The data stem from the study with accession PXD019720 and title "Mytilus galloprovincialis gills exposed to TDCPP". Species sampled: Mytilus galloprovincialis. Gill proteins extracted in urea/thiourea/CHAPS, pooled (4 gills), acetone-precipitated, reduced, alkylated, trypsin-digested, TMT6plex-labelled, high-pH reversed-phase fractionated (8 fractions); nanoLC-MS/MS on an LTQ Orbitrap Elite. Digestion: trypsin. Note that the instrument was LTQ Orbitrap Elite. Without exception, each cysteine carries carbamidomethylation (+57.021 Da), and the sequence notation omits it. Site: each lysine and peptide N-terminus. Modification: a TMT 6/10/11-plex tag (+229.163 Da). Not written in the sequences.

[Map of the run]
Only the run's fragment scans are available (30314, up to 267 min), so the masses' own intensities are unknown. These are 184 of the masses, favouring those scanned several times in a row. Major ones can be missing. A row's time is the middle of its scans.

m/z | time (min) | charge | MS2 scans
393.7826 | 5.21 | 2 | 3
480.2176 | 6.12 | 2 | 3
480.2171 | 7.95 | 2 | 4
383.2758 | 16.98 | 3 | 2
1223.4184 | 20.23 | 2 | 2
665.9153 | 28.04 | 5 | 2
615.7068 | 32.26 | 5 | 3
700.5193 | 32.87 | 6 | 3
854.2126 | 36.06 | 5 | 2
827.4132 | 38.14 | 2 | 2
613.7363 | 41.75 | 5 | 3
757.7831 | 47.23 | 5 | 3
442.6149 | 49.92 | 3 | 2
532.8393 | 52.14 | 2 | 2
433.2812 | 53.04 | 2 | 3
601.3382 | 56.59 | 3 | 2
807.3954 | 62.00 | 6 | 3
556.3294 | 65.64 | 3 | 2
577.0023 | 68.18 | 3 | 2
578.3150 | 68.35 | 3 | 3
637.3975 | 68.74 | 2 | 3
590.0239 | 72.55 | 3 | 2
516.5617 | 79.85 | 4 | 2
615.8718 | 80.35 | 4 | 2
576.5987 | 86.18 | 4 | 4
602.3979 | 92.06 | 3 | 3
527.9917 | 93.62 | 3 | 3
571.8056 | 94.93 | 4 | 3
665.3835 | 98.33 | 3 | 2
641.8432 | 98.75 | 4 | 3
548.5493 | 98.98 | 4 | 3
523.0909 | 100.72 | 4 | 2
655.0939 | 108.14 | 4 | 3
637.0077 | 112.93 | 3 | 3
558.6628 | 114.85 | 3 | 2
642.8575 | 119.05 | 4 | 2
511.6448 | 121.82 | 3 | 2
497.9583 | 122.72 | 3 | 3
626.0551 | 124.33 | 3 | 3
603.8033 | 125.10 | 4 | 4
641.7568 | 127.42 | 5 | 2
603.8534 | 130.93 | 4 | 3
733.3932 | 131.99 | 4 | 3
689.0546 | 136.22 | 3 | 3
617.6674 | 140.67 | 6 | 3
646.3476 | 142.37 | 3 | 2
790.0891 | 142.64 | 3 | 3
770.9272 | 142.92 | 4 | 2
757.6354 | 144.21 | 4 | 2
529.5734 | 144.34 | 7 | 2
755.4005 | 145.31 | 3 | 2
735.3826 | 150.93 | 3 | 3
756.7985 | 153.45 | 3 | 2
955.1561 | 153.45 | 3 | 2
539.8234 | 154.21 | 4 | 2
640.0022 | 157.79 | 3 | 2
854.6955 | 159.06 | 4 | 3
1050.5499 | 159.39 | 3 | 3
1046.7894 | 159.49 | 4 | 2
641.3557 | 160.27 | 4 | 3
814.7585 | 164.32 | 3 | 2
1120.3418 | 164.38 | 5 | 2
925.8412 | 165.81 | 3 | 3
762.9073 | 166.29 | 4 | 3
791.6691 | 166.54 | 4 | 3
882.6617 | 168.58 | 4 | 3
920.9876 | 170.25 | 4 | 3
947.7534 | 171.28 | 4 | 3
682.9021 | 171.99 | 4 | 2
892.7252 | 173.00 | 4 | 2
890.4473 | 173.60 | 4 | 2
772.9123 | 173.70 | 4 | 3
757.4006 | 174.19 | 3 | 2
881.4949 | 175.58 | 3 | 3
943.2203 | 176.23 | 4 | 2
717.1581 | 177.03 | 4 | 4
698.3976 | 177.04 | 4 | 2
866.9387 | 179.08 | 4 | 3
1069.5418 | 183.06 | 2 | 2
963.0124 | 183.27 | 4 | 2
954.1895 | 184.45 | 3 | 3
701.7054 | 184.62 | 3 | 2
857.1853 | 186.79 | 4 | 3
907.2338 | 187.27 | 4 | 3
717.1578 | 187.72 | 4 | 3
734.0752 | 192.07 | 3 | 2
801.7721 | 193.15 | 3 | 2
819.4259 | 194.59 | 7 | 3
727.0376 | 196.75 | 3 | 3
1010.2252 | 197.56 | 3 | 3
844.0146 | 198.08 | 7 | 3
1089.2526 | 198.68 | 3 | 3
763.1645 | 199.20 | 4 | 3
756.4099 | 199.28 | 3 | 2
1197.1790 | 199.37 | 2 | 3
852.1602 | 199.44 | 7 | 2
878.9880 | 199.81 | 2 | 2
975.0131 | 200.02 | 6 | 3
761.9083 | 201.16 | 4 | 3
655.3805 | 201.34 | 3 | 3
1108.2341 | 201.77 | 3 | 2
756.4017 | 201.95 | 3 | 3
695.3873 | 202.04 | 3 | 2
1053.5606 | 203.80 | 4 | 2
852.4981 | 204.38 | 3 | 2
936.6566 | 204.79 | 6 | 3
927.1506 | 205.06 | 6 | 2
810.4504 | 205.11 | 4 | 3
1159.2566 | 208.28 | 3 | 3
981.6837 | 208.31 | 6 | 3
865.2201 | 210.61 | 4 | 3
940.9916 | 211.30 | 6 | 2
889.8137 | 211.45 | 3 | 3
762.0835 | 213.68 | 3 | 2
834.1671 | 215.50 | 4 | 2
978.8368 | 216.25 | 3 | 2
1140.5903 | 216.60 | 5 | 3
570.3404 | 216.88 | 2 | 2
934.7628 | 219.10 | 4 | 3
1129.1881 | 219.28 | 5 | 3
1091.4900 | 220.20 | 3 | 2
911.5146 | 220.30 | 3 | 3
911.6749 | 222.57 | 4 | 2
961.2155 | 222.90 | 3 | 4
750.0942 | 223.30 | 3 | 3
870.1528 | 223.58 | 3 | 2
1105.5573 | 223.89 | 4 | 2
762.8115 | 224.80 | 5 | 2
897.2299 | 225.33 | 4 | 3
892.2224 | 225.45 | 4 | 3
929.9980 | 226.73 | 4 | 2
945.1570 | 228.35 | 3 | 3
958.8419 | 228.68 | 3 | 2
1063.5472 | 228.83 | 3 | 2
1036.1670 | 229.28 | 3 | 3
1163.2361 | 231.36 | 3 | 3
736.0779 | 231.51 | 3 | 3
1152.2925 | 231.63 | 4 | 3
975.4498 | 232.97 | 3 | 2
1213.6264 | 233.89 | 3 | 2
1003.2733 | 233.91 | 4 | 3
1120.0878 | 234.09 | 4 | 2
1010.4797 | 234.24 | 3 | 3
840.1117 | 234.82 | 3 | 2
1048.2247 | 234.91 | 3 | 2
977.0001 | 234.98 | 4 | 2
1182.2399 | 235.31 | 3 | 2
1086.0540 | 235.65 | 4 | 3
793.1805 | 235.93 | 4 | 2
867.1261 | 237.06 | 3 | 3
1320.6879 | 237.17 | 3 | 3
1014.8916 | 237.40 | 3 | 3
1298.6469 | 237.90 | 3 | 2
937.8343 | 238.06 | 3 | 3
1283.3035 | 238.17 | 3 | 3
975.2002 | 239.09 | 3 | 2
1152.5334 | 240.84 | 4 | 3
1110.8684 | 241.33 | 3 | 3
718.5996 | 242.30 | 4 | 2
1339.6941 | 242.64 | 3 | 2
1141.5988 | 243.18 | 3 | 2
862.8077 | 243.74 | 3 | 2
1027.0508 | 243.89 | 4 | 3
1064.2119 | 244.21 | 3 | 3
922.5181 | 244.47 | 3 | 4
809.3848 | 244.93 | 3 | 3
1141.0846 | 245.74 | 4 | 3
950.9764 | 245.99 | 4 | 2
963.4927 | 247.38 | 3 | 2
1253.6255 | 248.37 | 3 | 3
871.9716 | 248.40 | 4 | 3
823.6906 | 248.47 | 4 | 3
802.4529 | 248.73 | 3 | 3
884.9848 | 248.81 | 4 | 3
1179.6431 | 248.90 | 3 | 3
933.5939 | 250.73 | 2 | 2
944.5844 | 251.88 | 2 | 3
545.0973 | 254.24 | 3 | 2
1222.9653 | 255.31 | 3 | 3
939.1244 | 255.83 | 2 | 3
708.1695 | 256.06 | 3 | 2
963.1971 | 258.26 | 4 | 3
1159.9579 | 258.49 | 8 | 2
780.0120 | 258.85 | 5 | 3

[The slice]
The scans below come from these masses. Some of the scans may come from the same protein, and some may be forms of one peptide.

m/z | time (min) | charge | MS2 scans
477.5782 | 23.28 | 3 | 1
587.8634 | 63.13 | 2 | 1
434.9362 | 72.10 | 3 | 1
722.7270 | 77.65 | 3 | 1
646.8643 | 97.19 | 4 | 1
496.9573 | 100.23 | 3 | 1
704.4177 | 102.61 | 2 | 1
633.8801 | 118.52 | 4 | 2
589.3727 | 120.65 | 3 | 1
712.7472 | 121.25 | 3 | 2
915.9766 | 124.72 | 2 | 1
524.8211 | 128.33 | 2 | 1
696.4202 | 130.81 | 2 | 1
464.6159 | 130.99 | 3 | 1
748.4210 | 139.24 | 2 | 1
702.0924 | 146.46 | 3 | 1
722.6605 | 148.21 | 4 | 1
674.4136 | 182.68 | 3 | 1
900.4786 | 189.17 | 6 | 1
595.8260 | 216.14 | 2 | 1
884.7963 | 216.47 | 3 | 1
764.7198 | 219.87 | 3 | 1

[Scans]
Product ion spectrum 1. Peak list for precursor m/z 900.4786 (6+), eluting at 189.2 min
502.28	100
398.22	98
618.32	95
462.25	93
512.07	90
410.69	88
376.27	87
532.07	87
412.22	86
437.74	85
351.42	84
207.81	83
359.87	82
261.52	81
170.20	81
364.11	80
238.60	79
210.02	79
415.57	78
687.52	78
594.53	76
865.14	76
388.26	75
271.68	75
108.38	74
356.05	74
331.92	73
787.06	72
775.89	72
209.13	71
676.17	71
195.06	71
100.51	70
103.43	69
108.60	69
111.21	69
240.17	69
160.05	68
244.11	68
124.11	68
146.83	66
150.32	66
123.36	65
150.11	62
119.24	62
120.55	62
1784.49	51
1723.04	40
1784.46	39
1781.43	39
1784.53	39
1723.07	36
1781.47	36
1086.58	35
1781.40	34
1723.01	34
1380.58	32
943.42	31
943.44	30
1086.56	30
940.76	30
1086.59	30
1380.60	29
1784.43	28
Top hit: unassigned

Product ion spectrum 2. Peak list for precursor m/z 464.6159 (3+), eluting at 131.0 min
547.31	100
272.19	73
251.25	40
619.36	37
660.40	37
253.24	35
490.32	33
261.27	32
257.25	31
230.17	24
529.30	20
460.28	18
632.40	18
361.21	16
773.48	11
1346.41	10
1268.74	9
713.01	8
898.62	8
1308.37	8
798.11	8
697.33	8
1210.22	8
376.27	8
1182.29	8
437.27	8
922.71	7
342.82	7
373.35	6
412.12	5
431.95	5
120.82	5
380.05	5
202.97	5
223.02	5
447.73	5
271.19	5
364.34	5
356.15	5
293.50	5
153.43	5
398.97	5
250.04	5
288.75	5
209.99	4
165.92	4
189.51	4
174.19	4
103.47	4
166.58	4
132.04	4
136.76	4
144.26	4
Top hit: MVSLIENK
Confidence: 99%
Protein: 14-3-3 protein epsilon (MGAL_10B073787, A0A8B6CCD5)
Labelled peaks: 547.31 is b3, 619.36 is y3, 660.40 is b4, 490.32 is y2, 230.17 is tag ion, 529.30 is b3-H2O, 460.28 is b2, 632.40 is a4, 361.21 is b1, 773.48 is b5, 376.27 is y1

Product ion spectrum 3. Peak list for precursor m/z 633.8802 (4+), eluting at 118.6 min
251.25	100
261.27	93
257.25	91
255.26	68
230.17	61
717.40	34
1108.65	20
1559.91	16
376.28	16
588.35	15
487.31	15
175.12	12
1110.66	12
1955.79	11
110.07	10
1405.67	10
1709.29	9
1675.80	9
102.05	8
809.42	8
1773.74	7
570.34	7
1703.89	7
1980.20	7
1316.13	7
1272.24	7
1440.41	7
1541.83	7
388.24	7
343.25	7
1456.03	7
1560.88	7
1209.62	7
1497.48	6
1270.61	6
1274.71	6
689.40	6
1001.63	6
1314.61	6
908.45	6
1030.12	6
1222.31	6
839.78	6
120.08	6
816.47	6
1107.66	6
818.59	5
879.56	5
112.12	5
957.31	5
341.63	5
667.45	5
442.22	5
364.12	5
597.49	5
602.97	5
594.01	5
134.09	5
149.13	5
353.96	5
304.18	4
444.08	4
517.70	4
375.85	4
Top hit: GTVTEVSAAEKLENIKR
Confidence: 90%
Protein: Xaa-Pro aminopeptidase (MGAL_10B073646, A0A8B6FBV0)
Labelled peaks: 230.17 is tag ion, 717.40 is b5, 588.35 is b4, 487.31 is b3, 175.12 is y1, 102.05 is E immonium, 570.34 is b4-H2O, 388.24 is b2, 689.40 is a5, 1001.63 is y6, 816.47 is b6

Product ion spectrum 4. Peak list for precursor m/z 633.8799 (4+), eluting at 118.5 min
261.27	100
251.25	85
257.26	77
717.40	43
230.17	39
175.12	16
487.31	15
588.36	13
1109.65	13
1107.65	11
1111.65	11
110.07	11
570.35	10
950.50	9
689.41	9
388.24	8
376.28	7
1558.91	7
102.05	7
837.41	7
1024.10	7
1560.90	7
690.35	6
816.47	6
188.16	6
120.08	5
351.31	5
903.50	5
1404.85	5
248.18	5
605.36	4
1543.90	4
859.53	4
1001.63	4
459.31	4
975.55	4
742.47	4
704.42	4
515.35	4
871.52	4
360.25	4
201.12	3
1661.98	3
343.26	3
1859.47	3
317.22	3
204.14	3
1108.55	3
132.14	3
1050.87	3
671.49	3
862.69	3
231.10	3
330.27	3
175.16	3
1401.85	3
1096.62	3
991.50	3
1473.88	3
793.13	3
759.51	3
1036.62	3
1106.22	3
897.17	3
The same precursor as scan 3 and at about the same time. Shared peaks include scan 3's b2, b3, b4, b5, b6, y1 and y6.
Top hit: GTVTEVSAAEKLENIKR
Confidence: 99%
Protein: Xaa-Pro aminopeptidase (MGAL_10B073646, A0A8B6FBV0)
Labelled peaks: 717.40 is b5, 230.17 is tag ion, 175.12 is y1, 487.31 is b3, 588.36 is b4, 570.35 is b4-H2O, 689.41 is a5, 388.24 is b2, 102.05 is E immonium, 816.47 is b6, 903.50 is b7, 1001.63 is y6, 459.31 is a3, 742.47 is y4-NH3, 515.35 is y2-NH3, 871.52 is y5-NH3, 360.25 is a2, 759.51 is y4

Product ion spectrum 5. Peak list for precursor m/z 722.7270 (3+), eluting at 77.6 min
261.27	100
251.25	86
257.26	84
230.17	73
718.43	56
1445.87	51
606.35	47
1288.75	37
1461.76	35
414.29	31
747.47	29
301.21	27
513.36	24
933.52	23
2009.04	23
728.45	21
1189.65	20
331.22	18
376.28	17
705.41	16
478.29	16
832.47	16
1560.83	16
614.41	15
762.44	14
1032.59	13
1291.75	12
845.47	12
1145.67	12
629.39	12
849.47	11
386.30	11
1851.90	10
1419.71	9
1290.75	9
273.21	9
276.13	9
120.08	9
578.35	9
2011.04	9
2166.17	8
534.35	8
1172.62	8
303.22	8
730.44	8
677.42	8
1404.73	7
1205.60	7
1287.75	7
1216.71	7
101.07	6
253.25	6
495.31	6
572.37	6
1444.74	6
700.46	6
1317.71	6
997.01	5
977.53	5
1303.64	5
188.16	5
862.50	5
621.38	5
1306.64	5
Top hit: TFQVGSQGGGGVDTGGRK
Confidence: 99%
Protein: Adducin (MGAL_10B092214, A0A8B6HF54)
Labelled peaks: 230.17 is tag ion, 606.35 is b3, 1461.76 is y14, 747.47 is y5, 1189.65 is y11, 331.22 is b1, 376.28 is y1, 705.41 is b4, 478.29 is b2, 1560.83 is y15, 762.44 is b5, 845.47 is y6-NH3, 629.39 is y4-NH3, 849.47 is b6, 1419.71 is b13, 120.08 is F immonium, 578.35 is a3, 2166.17 is parent, 1172.62 is y11-NH3, 303.22 is a1, 730.44 is y5-NH3, 677.42 is a4, 1404.73 is y13, 1205.60 is b11, 101.07 is Q immonium, 572.37 is y3-NH3, 1444.74 is y14-NH3, 1317.71 is y12, 977.53 is b7, 862.50 is y6
Probable co-eluting peptide: AIVTNPSGTK [z=2] - 414.29 is b2, 513.36 is b3, 534.35 is y3, 614.41 is b4, 621.38 is y4, 718.43 is y5, 728.45 is b5, 832.47 is y6, 933.52 is y7, 1032.59 is y8, 1145.67 is y9

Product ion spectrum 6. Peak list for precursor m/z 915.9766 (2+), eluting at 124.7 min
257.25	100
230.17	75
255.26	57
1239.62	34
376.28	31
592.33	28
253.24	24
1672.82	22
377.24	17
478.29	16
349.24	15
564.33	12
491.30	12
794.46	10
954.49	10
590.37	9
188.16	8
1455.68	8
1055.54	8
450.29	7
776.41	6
Top hit: FTNPSTCGFVDK
Confidence: 99%
Protein: DUF19 domain-containing protein (MGAL_10B086064, A0A8B6DBC4)
Labelled peaks: 230.17 is tag ion, 1239.62 is y9, 376.28 is y1, 592.33 is b3, 377.24 is b1, 478.29 is b2, 349.24 is a1, 564.33 is a3, 491.30 is y2, 794.46 is y5, 954.49 is y6, 590.37 is y3, 1455.68 is b11, 1055.54 is y7, 450.29 is a2, 776.41 is b5

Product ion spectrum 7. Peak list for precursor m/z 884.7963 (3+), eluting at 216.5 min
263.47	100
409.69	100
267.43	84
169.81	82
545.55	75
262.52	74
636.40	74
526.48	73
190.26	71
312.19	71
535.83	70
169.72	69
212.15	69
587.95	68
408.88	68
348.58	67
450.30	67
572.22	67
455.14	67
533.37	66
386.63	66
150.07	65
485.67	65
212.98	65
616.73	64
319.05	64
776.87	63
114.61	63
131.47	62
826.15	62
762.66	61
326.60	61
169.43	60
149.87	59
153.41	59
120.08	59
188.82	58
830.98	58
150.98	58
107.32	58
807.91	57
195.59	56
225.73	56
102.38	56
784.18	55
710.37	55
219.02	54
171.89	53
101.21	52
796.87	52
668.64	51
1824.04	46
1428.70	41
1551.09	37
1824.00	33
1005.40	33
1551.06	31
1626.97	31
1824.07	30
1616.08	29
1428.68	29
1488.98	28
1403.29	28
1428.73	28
Top hit: none found

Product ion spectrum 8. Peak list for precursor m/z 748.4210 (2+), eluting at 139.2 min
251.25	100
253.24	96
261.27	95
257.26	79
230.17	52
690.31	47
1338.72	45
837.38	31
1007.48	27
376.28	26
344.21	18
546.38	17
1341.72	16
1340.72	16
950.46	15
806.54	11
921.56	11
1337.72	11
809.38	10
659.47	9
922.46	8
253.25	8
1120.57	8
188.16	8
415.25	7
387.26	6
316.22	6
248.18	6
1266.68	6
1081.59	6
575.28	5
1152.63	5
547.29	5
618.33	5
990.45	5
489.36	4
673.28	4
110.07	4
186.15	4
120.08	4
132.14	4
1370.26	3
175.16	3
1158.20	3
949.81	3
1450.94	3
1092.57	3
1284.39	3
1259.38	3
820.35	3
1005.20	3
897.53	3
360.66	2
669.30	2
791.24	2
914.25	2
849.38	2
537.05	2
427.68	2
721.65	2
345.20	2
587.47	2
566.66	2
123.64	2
Top hit: NACDFLGIK
Confidence: 99%
Protein: 2-amino-3-carboxymuconate-6-semialdehyde decarboxylase (MGAL_10B011172, A0A8B6CKV7)
Labelled peaks: 230.17 is tag ion, 690.31 is b4, 837.38 is b5, 1007.48 is b7, 376.28 is y1, 344.21 is b1, 546.38 is y3, 950.46 is b6, 806.54 is y5, 921.56 is y6, 809.38 is a5, 659.47 is y4, 922.46 is a6, 1120.57 is b8, 415.25 is b2, 387.26 is a2, 316.22 is a1, 1081.59 is y7, 575.28 is b3, 1152.63 is y8, 547.29 is a3, 990.45 is b7-NH3, 489.36 is y2, 673.28 is b4-NH3, 120.08 is F immonium, 1092.57 is a8, 820.35 is b5-NH3

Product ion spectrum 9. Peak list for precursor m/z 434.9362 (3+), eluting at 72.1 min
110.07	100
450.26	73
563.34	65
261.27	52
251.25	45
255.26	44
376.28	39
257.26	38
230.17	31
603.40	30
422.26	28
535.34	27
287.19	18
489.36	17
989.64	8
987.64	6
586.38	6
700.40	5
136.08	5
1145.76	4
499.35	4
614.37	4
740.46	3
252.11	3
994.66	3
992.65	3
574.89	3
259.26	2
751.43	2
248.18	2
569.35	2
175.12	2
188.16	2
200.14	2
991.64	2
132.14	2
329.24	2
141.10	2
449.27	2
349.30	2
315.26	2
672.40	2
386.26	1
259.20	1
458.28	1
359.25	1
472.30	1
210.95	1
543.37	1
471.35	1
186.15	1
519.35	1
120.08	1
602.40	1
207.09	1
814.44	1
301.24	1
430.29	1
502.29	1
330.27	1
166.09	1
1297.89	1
Top hit: GYLHNIK
Confidence: 99%
Protein: Luciferin 4-monooxygenase (MGAL_10B089399, A0A8B6FHM2)
Labelled peaks: 110.07 is H immonium, 450.26 is b2, 563.34 is b3, 376.28 is y1, 230.17 is tag ion, 603.40 is y3, 422.26 is a2, 535.34 is a3, 287.19 is b1, 489.36 is y2, 586.38 is y3-NH3, 700.40 is b4, 136.08 is Y immonium, 740.46 is y4, 252.11 is int(HN), 672.40 is a4, 259.20 is a1, 359.25 is y1-NH3, 471.35 is y2-H2O, 814.44 is b5

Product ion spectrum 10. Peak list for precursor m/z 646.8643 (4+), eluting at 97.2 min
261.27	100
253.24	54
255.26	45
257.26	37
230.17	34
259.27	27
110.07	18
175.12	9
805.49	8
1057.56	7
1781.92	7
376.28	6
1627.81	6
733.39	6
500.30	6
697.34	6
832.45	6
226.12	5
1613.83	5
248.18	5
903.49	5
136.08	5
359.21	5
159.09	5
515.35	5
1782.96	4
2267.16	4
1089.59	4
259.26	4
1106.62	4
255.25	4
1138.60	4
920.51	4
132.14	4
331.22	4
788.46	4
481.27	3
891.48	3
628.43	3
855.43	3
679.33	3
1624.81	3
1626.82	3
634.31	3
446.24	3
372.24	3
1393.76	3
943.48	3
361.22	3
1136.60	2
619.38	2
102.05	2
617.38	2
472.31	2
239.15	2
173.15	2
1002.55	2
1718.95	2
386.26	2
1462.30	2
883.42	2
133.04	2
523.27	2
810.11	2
Top hit: ESKPAGYSSLSVDCIKR
Confidence: 99%
Protein: WSC domain-containing protein (MGAL_10B035930, A0A8B6FL04)
Labelled peaks: 230.17 is tag ion, 175.12 is y1, 805.49 is y4, 1781.92 is y14, 1613.83 is y12, 903.49 is y5-NH3, 136.08 is Y immonium, 359.21 is b1, 515.35 is y2-NH3, 1089.59 is y7-NH3, 1106.62 is y7, 920.51 is y5, 331.22 is a1, 788.46 is y4-NH3, 891.48 is y14^2+, 628.43 is y3-NH3, 446.24 is b2, 1393.76 is y10, 102.05 is E immonium, 1002.55 is y6-NH3, 133.04 is C(cam) immonium

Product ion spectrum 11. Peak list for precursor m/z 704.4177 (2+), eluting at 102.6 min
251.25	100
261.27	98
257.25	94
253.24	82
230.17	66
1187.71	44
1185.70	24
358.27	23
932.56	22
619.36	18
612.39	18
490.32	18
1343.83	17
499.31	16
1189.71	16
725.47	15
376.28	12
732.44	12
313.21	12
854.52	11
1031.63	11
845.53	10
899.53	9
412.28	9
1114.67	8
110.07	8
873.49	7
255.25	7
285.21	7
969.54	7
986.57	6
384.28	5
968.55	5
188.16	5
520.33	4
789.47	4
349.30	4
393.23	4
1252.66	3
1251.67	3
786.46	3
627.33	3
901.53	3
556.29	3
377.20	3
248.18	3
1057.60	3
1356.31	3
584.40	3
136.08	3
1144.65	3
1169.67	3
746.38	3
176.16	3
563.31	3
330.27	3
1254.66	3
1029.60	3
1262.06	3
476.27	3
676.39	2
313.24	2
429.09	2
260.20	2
Against scan 2, this peptide measures about 15.99 Da heavier. Recurring here: scan 2's y1, y2 and y3. Moved by the same mass: that scan's b1 to 377.20, b2 to 476.27, b3 to 563.31, b4 to 676.39, b5 to 789.47.
Top hit: M(+15.99)VSLIENK
Confidence: 90%
Protein: 14-3-3 protein epsilon (MGAL_10B073787, A0A8B6CCD5)
Labelled peaks: 230.17 is tag ion, 358.27 is y1-H2O, 932.56 is y6, 619.36 is y3, 612.39 is b4-CH4SO, 490.32 is y2, 499.31 is b3-CH4SO, 725.47 is b5-CH4SO, 376.28 is y1, 732.44 is y4, 854.52 is b6-CH4SO, 1031.63 is y7, 845.53 is y5, 412.28 is b2-CH4SO, 789.47 is b5, 377.20 is b1, 563.31 is b3, 476.27 is b2, 676.39 is b4

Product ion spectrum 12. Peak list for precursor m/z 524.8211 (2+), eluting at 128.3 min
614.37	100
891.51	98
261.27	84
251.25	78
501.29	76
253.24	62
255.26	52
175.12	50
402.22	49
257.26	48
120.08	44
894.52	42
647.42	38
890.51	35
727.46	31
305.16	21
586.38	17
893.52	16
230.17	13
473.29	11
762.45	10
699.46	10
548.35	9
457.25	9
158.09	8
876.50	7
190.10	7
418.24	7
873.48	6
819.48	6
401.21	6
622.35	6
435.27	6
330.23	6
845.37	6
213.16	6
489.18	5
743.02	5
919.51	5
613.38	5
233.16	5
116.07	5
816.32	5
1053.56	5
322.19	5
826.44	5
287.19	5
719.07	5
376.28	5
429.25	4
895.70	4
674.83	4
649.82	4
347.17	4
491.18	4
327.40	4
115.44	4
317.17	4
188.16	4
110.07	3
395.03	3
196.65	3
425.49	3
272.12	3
Top hit: GDVLLFR
Confidence: 98%
Protein: Galectin 1 (A0A0C5Q4E5)
Labelled peaks: 614.37 is b4, 501.29 is b3, 175.12 is y1, 402.22 is b2, 120.08 is F immonium, 647.42 is y5, 727.46 is b5, 305.16 is y2-NH3, 586.38 is a4, 230.17 is tag ion, 473.29 is a3, 762.45 is y6, 699.46 is a5, 548.35 is y4, 158.09 is y1-NH3, 418.24 is y3-NH3, 435.27 is y3, 322.19 is y2, 287.19 is b1

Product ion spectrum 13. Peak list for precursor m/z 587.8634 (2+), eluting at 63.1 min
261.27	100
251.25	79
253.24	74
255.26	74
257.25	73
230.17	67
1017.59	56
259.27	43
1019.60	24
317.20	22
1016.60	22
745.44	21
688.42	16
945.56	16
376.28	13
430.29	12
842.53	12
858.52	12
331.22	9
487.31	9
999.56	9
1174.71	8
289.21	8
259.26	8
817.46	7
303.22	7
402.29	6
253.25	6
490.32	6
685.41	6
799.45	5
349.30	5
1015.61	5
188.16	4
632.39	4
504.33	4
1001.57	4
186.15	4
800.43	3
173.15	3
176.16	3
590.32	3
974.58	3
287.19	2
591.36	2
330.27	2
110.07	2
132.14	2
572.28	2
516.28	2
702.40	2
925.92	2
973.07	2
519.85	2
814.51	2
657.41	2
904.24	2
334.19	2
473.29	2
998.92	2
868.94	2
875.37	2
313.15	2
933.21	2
Top hit: SLGPTNK
Confidence: 99%
Protein: Adducin (MGAL_10B092214, A0A8B6HF54)
Labelled peaks: 230.17 is tag ion, 317.20 is b1, 745.44 is y5, 688.42 is y4, 376.28 is y1, 430.29 is b2, 858.52 is y6, 487.31 is b3, 1174.71 is parent, 289.21 is a1, 402.29 is a2, 490.32 is y2, 685.41 is b5, 799.45 is b6, 591.36 is y3, 657.41 is a5, 473.29 is y2-NH3

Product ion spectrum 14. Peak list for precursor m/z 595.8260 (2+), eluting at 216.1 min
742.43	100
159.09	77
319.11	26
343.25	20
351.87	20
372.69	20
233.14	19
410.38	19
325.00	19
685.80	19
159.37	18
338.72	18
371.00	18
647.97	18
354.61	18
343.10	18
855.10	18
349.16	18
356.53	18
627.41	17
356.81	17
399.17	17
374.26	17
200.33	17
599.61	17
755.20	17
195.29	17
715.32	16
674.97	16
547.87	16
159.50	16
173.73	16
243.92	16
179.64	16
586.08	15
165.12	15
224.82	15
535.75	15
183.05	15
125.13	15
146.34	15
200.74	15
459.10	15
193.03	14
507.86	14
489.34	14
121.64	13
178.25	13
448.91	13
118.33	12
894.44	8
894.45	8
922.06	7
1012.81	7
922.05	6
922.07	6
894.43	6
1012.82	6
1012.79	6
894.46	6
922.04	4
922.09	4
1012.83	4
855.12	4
Top hit: unidentified

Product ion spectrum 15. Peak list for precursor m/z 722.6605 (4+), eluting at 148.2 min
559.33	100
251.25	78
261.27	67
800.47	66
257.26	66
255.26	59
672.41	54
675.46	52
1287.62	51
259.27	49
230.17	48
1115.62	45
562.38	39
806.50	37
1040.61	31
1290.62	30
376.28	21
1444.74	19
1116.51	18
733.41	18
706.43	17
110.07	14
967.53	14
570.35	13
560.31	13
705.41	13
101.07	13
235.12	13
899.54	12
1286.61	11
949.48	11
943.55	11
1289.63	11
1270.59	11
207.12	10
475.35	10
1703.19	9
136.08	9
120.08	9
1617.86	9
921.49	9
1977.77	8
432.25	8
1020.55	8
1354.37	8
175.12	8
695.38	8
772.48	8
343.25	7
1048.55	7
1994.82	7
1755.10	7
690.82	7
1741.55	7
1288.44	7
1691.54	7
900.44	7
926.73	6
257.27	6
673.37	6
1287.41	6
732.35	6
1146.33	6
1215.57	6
Top hit: LTDIQVTDPDKYPHMLSVK
Confidence: 99%
Protein: U6 snRNA-associated Sm-like protein LSm2 (MGAL_10B001375, A0A8B6G5B6)
Labelled peaks: 559.33 is b3, 800.47 is b5, 672.41 is b4, 675.46 is y4, 230.17 is tag ion, 1115.62 is b8, 562.38 is y3, 806.50 is y5, 1040.61 is y7, 376.28 is y1, 733.41 is int(PDKY), 110.07 is H immonium, 570.35 is int(PDK), 101.07 is Q immonium, 899.54 is b6, 943.55 is y6, 475.35 is y2, 136.08 is Y immonium, 772.48 is a5, 343.25 is b1
Probable co-eluting peptide: VSEQFTAMFR [z=2] - 175.12 is y1, 673.37 is b4, 900.44 is y7, 921.49 is b6, 1116.51 is y9

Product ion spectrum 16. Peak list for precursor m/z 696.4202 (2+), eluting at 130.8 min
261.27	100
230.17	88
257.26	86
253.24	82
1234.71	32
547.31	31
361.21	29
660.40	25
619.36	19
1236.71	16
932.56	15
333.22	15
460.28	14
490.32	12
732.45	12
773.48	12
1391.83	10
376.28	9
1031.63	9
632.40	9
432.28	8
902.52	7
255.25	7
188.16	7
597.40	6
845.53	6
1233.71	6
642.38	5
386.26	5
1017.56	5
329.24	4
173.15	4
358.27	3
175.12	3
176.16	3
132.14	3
Same neutral mass as scan 2, at another charge and at about the same time. Shared peaks include that scan's b1, b2, b3, b4, b5, y1, y2 and y3.
Top hit: MVSLIENK
Confidence: 99%
Protein: 14-3-3 protein epsilon (MGAL_10B073787, A0A8B6CCD5)
Labelled peaks: 230.17 is tag ion, 547.31 is b3, 361.21 is b1, 660.40 is b4, 619.36 is y3, 932.56 is y6, 333.22 is a1, 460.28 is b2, 490.32 is y2, 732.45 is y4, 773.48 is b5, 1391.83 is parent, 376.28 is y1, 1031.63 is y7, 632.40 is a4, 432.28 is a2, 902.52 is b6, 845.53 is y5, 642.38 is b4-H2O, 358.27 is y1-H2O

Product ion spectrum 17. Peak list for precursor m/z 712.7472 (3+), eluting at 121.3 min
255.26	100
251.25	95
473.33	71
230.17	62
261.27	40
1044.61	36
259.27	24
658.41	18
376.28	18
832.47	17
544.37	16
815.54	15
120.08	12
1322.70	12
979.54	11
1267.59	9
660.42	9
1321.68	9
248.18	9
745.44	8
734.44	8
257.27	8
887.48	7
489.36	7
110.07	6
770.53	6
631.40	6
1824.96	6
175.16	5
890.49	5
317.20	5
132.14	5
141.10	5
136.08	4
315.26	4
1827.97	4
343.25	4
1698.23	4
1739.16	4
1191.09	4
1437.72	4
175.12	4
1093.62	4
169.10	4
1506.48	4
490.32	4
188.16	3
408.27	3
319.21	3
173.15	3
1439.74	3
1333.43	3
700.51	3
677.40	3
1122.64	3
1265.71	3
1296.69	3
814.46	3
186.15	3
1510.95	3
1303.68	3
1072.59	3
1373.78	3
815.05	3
Top hit: LKN(+0.98)GGDIFSSNAPK
Confidence: 99%
Protein: WSC domain-containing protein (MGAL_10B035930, A0A8B6FL04)
Labelled peaks: 473.33 is y2, 230.17 is tag ion, 1044.61 is b6, 658.41 is y4, 376.28 is y1, 832.47 is y6, 544.37 is y3, 815.54 is b3, 120.08 is F immonium, 979.54 is y7, 1321.68 is y11, 745.44 is y5, 315.26 is a1, 343.25 is b1, 408.27 is b3^2+, 700.51 is b2, 814.46 is y6-H2O, 1303.68 is y11-H2O, 1373.78 is b9-H2O

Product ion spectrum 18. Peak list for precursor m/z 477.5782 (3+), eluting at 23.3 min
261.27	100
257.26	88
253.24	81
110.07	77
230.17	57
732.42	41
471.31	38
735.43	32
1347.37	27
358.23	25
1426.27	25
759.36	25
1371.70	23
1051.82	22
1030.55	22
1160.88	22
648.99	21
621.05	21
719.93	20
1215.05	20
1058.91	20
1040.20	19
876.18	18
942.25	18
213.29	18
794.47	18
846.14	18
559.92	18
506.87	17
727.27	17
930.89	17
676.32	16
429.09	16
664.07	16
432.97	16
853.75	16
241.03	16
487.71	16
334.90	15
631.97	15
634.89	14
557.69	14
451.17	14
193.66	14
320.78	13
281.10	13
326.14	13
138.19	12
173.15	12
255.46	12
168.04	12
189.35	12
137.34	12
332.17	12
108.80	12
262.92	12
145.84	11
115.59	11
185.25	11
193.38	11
Top hit: QIHM(+15.99)QNQMR
Confidence: 90%
Protein: Plasminogen receptor (KT) (MGAL_10B078552, A0A8B6H5B8)
Labelled peaks: 110.07 is H immonium, 230.17 is tag ion, 471.31 is b2, 358.23 is b1, 759.36 is y6-CH4SO, 676.32 is y5

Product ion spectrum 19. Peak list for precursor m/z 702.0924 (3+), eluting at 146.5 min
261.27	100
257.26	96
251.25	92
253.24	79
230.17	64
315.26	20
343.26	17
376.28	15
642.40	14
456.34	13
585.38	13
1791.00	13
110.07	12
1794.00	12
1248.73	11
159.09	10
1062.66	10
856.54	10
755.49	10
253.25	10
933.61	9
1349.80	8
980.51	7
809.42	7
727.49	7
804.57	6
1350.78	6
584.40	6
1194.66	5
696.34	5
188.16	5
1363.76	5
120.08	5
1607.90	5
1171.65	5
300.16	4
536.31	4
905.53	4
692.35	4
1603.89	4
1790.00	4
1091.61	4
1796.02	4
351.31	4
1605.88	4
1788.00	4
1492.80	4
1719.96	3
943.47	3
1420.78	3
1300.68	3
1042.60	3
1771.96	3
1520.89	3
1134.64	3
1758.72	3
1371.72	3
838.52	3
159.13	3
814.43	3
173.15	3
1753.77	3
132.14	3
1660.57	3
Top hit: ILEGITWEEAKK
Confidence: 99%
Protein: Adducin (MGAL_10B092214, A0A8B6HF54)
Labelled peaks: 230.17 is tag ion, 315.26 is a1, 343.26 is b1, 376.28 is y1, 642.40 is b4, 456.34 is b2, 585.38 is b3, 1248.73 is y6, 159.09 is W immonium, 1062.66 is y5, 856.54 is b6, 755.49 is b5, 933.61 is y4, 1349.80 is y7, 727.49 is a5, 804.57 is y3, 1171.65 is b8, 300.16 is int(LEG), 1300.68 is b9, 1042.60 is b7, 1371.72 is b10, 838.52 is b6-H2O

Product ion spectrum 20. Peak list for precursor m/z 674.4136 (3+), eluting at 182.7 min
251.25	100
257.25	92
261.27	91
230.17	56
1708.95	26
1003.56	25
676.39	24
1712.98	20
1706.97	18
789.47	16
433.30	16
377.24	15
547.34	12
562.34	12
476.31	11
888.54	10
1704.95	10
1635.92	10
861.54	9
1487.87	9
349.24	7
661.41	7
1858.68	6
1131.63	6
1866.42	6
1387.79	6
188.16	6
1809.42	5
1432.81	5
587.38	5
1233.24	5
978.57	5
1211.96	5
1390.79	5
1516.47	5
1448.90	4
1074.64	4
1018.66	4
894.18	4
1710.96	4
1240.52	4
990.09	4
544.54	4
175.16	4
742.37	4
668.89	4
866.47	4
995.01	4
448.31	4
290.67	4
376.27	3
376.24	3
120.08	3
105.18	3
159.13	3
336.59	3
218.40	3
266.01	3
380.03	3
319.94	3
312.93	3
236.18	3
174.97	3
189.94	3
Top hit: FVAELVDKVEGK
Confidence: 99%
Protein: Xaa-Pro aminopeptidase (MGAL_10B073646, A0A8B6FBV0)
Labelled peaks: 230.17 is tag ion, 1003.56 is b7, 676.39 is b4, 789.47 is b5, 433.30 is y2, 377.24 is b1, 547.34 is b3, 562.34 is y3, 476.31 is b2, 888.54 is b6, 349.24 is a1, 661.41 is y4, 1018.66 is y5, 448.31 is a2, 376.27 is y1, 120.08 is F immonium

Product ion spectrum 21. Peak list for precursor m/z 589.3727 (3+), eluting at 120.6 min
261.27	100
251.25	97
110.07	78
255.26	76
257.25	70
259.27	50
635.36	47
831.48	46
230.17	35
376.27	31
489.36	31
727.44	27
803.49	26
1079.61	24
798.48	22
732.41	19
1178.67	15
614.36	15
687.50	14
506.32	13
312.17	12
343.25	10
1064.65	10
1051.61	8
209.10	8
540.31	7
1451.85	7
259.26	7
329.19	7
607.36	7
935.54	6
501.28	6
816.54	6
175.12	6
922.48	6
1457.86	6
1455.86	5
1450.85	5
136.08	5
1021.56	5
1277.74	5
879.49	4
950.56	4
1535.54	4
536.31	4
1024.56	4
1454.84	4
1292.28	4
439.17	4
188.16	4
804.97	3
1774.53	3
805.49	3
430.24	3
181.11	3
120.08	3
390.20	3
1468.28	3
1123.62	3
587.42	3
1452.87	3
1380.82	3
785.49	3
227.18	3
Top hit: KDTFEVVIK
Confidence: 99%
Protein: Galectin 1 (A0A0C5Q4E5)
Labelled peaks: 230.17 is tag ion, 376.27 is y1, 489.36 is y2, 1079.61 is b5, 1178.67 is b6, 687.50 is y4, 1064.65 is y7, 540.31 is b5^2+, 816.54 is y5, 1277.74 is b7, 950.56 is b4, 120.08 is F immonium, 587.42 is b1, 785.49 is b3-H2O
Probable co-eluting peptide: LYEPVHAIIATPGR [z=3] - 175.12 is y1, 329.19 is y3, 430.24 is y4, 501.28 is y5, 506.32 is b2, 614.36 is y6, 635.36 is b3, 727.44 is y7, 732.41 is b4, 798.48 is y8, 831.48 is b5, 935.54 is y9

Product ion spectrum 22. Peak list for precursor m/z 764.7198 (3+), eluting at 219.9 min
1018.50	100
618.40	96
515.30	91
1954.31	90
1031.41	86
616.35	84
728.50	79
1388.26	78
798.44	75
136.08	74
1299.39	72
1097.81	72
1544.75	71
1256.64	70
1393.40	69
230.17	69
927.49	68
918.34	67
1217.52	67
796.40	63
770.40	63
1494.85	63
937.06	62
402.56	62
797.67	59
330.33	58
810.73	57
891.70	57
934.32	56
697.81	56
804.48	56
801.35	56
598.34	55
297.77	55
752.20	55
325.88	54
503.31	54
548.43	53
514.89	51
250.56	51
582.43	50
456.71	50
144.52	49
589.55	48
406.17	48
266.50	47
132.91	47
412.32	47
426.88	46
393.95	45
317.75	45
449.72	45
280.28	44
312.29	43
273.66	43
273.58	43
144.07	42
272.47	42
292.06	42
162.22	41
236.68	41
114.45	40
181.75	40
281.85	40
Top hit: DAVTLCEYFCWLEK
Confidence: 90%
Protein: Xaa-Pro aminopeptidase (MGAL_10B073646, A0A8B6FBV0)
Labelled peaks: 1018.50 is b7, 618.40 is y3, 515.30 is b3, 616.35 is b4, 136.08 is Y immonium, 230.17 is tag ion, 804.48 is y4, 598.34 is b4-H2O

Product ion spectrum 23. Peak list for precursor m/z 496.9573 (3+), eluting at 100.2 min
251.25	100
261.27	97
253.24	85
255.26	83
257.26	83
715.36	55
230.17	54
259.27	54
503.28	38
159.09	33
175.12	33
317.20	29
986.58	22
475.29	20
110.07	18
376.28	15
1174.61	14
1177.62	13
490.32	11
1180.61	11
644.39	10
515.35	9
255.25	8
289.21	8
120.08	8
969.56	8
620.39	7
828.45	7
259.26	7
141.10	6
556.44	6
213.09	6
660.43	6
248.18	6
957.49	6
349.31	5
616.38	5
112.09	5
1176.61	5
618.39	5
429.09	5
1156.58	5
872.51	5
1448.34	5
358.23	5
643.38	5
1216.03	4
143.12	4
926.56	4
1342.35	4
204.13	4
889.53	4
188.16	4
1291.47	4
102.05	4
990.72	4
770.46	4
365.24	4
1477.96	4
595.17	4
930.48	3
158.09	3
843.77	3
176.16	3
Top hit: SWPDLEKR
Confidence: 99%
Protein: 2-amino-3-carboxymuconate-6-semialdehyde decarboxylase (MGAL_10B011172, A0A8B6CKV7)
Labelled peaks: 715.36 is b4, 230.17 is tag ion, 503.28 is b2, 159.09 is W immonium, 175.12 is y1, 317.20 is b1, 986.58 is y6, 475.29 is a2, 644.39 is y3-NH3, 515.35 is y2-NH3, 289.21 is a1, 969.56 is y6-NH3, 828.45 is b5, 957.49 is b6, 112.09 is R-NH3 immonium, 872.51 is y5-NH3, 889.53 is y5, 102.05 is E immonium, 158.09 is y1-NH3

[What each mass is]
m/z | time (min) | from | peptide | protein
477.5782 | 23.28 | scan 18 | QIHM(+15.99)QNQMR | Plasminogen receptor (KT) (A0A8B6H5B8)
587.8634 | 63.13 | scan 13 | SLGPTNK | Adducin (A0A8B6HF54)
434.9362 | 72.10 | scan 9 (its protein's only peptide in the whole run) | GYLHNIK | Luciferin 4-monooxygenase (A0A8B6FHM2) (rests on one peptide)
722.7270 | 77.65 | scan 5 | TFQVGSQGGGGVDTGGRK | Adducin (A0A8B6HF54)
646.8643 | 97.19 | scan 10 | ESKPAGYSSLSVDCIKR | WSC domain-containing protein (A0A8B6FL04)
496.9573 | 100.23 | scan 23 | SWPDLEKR | 2-amino-3-carboxymuconate-6-semialdehyde decarboxylase (A0A8B6CKV7)
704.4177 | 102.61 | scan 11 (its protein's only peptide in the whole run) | M(+15.99)VSLIENK | 14-3-3 protein epsilon (A0A8B6CCD5) (rests on one peptide)
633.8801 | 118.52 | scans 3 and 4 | GTVTEVSAAEKLENIKR | Xaa-Pro aminopeptidase (A0A8B6FBV0)
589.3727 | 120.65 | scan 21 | KDTFEVVIK | Galectin 1 (A0A0C5Q4E5)
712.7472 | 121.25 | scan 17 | LKN(+0.98)GGDIFSSNAPK | WSC domain-containing protein (A0A8B6FL04)
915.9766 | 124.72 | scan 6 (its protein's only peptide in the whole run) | FTNPSTCGFVDK | DUF19 domain-containing protein (A0A8B6DBC4) (rests on one peptide)
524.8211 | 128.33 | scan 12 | GDVLLFR | Galectin 1 (A0A0C5Q4E5)
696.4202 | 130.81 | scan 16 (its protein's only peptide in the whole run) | MVSLIENK | 14-3-3 protein epsilon (A0A8B6CCD5) (rests on one peptide)
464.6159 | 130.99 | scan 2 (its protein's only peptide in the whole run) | MVSLIENK | 14-3-3 protein epsilon (A0A8B6CCD5) (rests on one peptide)
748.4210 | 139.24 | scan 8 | NACDFLGIK | 2-amino-3-carboxymuconate-6-semialdehyde decarboxylase (A0A8B6CKV7)
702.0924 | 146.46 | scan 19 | ILEGITWEEAKK | Adducin (A0A8B6HF54)
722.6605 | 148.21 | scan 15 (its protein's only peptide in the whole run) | LTDIQVTDPDKYPHMLSVK | U6 snRNA-associated Sm-like protein LSm2 (A0A8B6G5B6) (rests on one peptide)
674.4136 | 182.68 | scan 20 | FVAELVDKVEGK | Xaa-Pro aminopeptidase (A0A8B6FBV0)
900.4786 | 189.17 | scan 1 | unlabelled | -
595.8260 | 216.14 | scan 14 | unlabelled | -
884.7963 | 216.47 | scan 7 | unlabelled | -
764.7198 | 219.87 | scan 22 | DAVTLCEYFCWLEK | Xaa-Pro aminopeptidase (A0A8B6FBV0)

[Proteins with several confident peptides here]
- Scans 3, 4, 20 and 22: 3 peptides of Xaa-Pro aminopeptidase (MGAL_10B073646, A0A8B6FBV0). These scans cover residues 234-245, 294-307 and 312-328 of its 578 residues.
- Scans 5, 13 and 19: 3 peptides of Adducin (MGAL_10B092214, A0A8B6HF54). These scans cover residues 275-281, 336-353 and 522-533 of its 956 residues.
- Scans 8 and 23: 2 peptides of 2-amino-3-carboxymuconate-6-semialdehyde decarboxylase (MGAL_10B011172, A0A8B6CKV7). These scans cover residues 13-20 and 322-330 of its 341 residues.
- Scans 10 and 17: 2 peptides of WSC domain-containing protein (MGAL_10B035930, A0A8B6FL04). These scans cover residues 106-119 and 304-320 of its 559 residues.
- Scans 12 and 21: 2 peptides of Galectin 1 (A0A0C5Q4E5). These scans cover residues 296-302 and 503-511 of its 555 residues.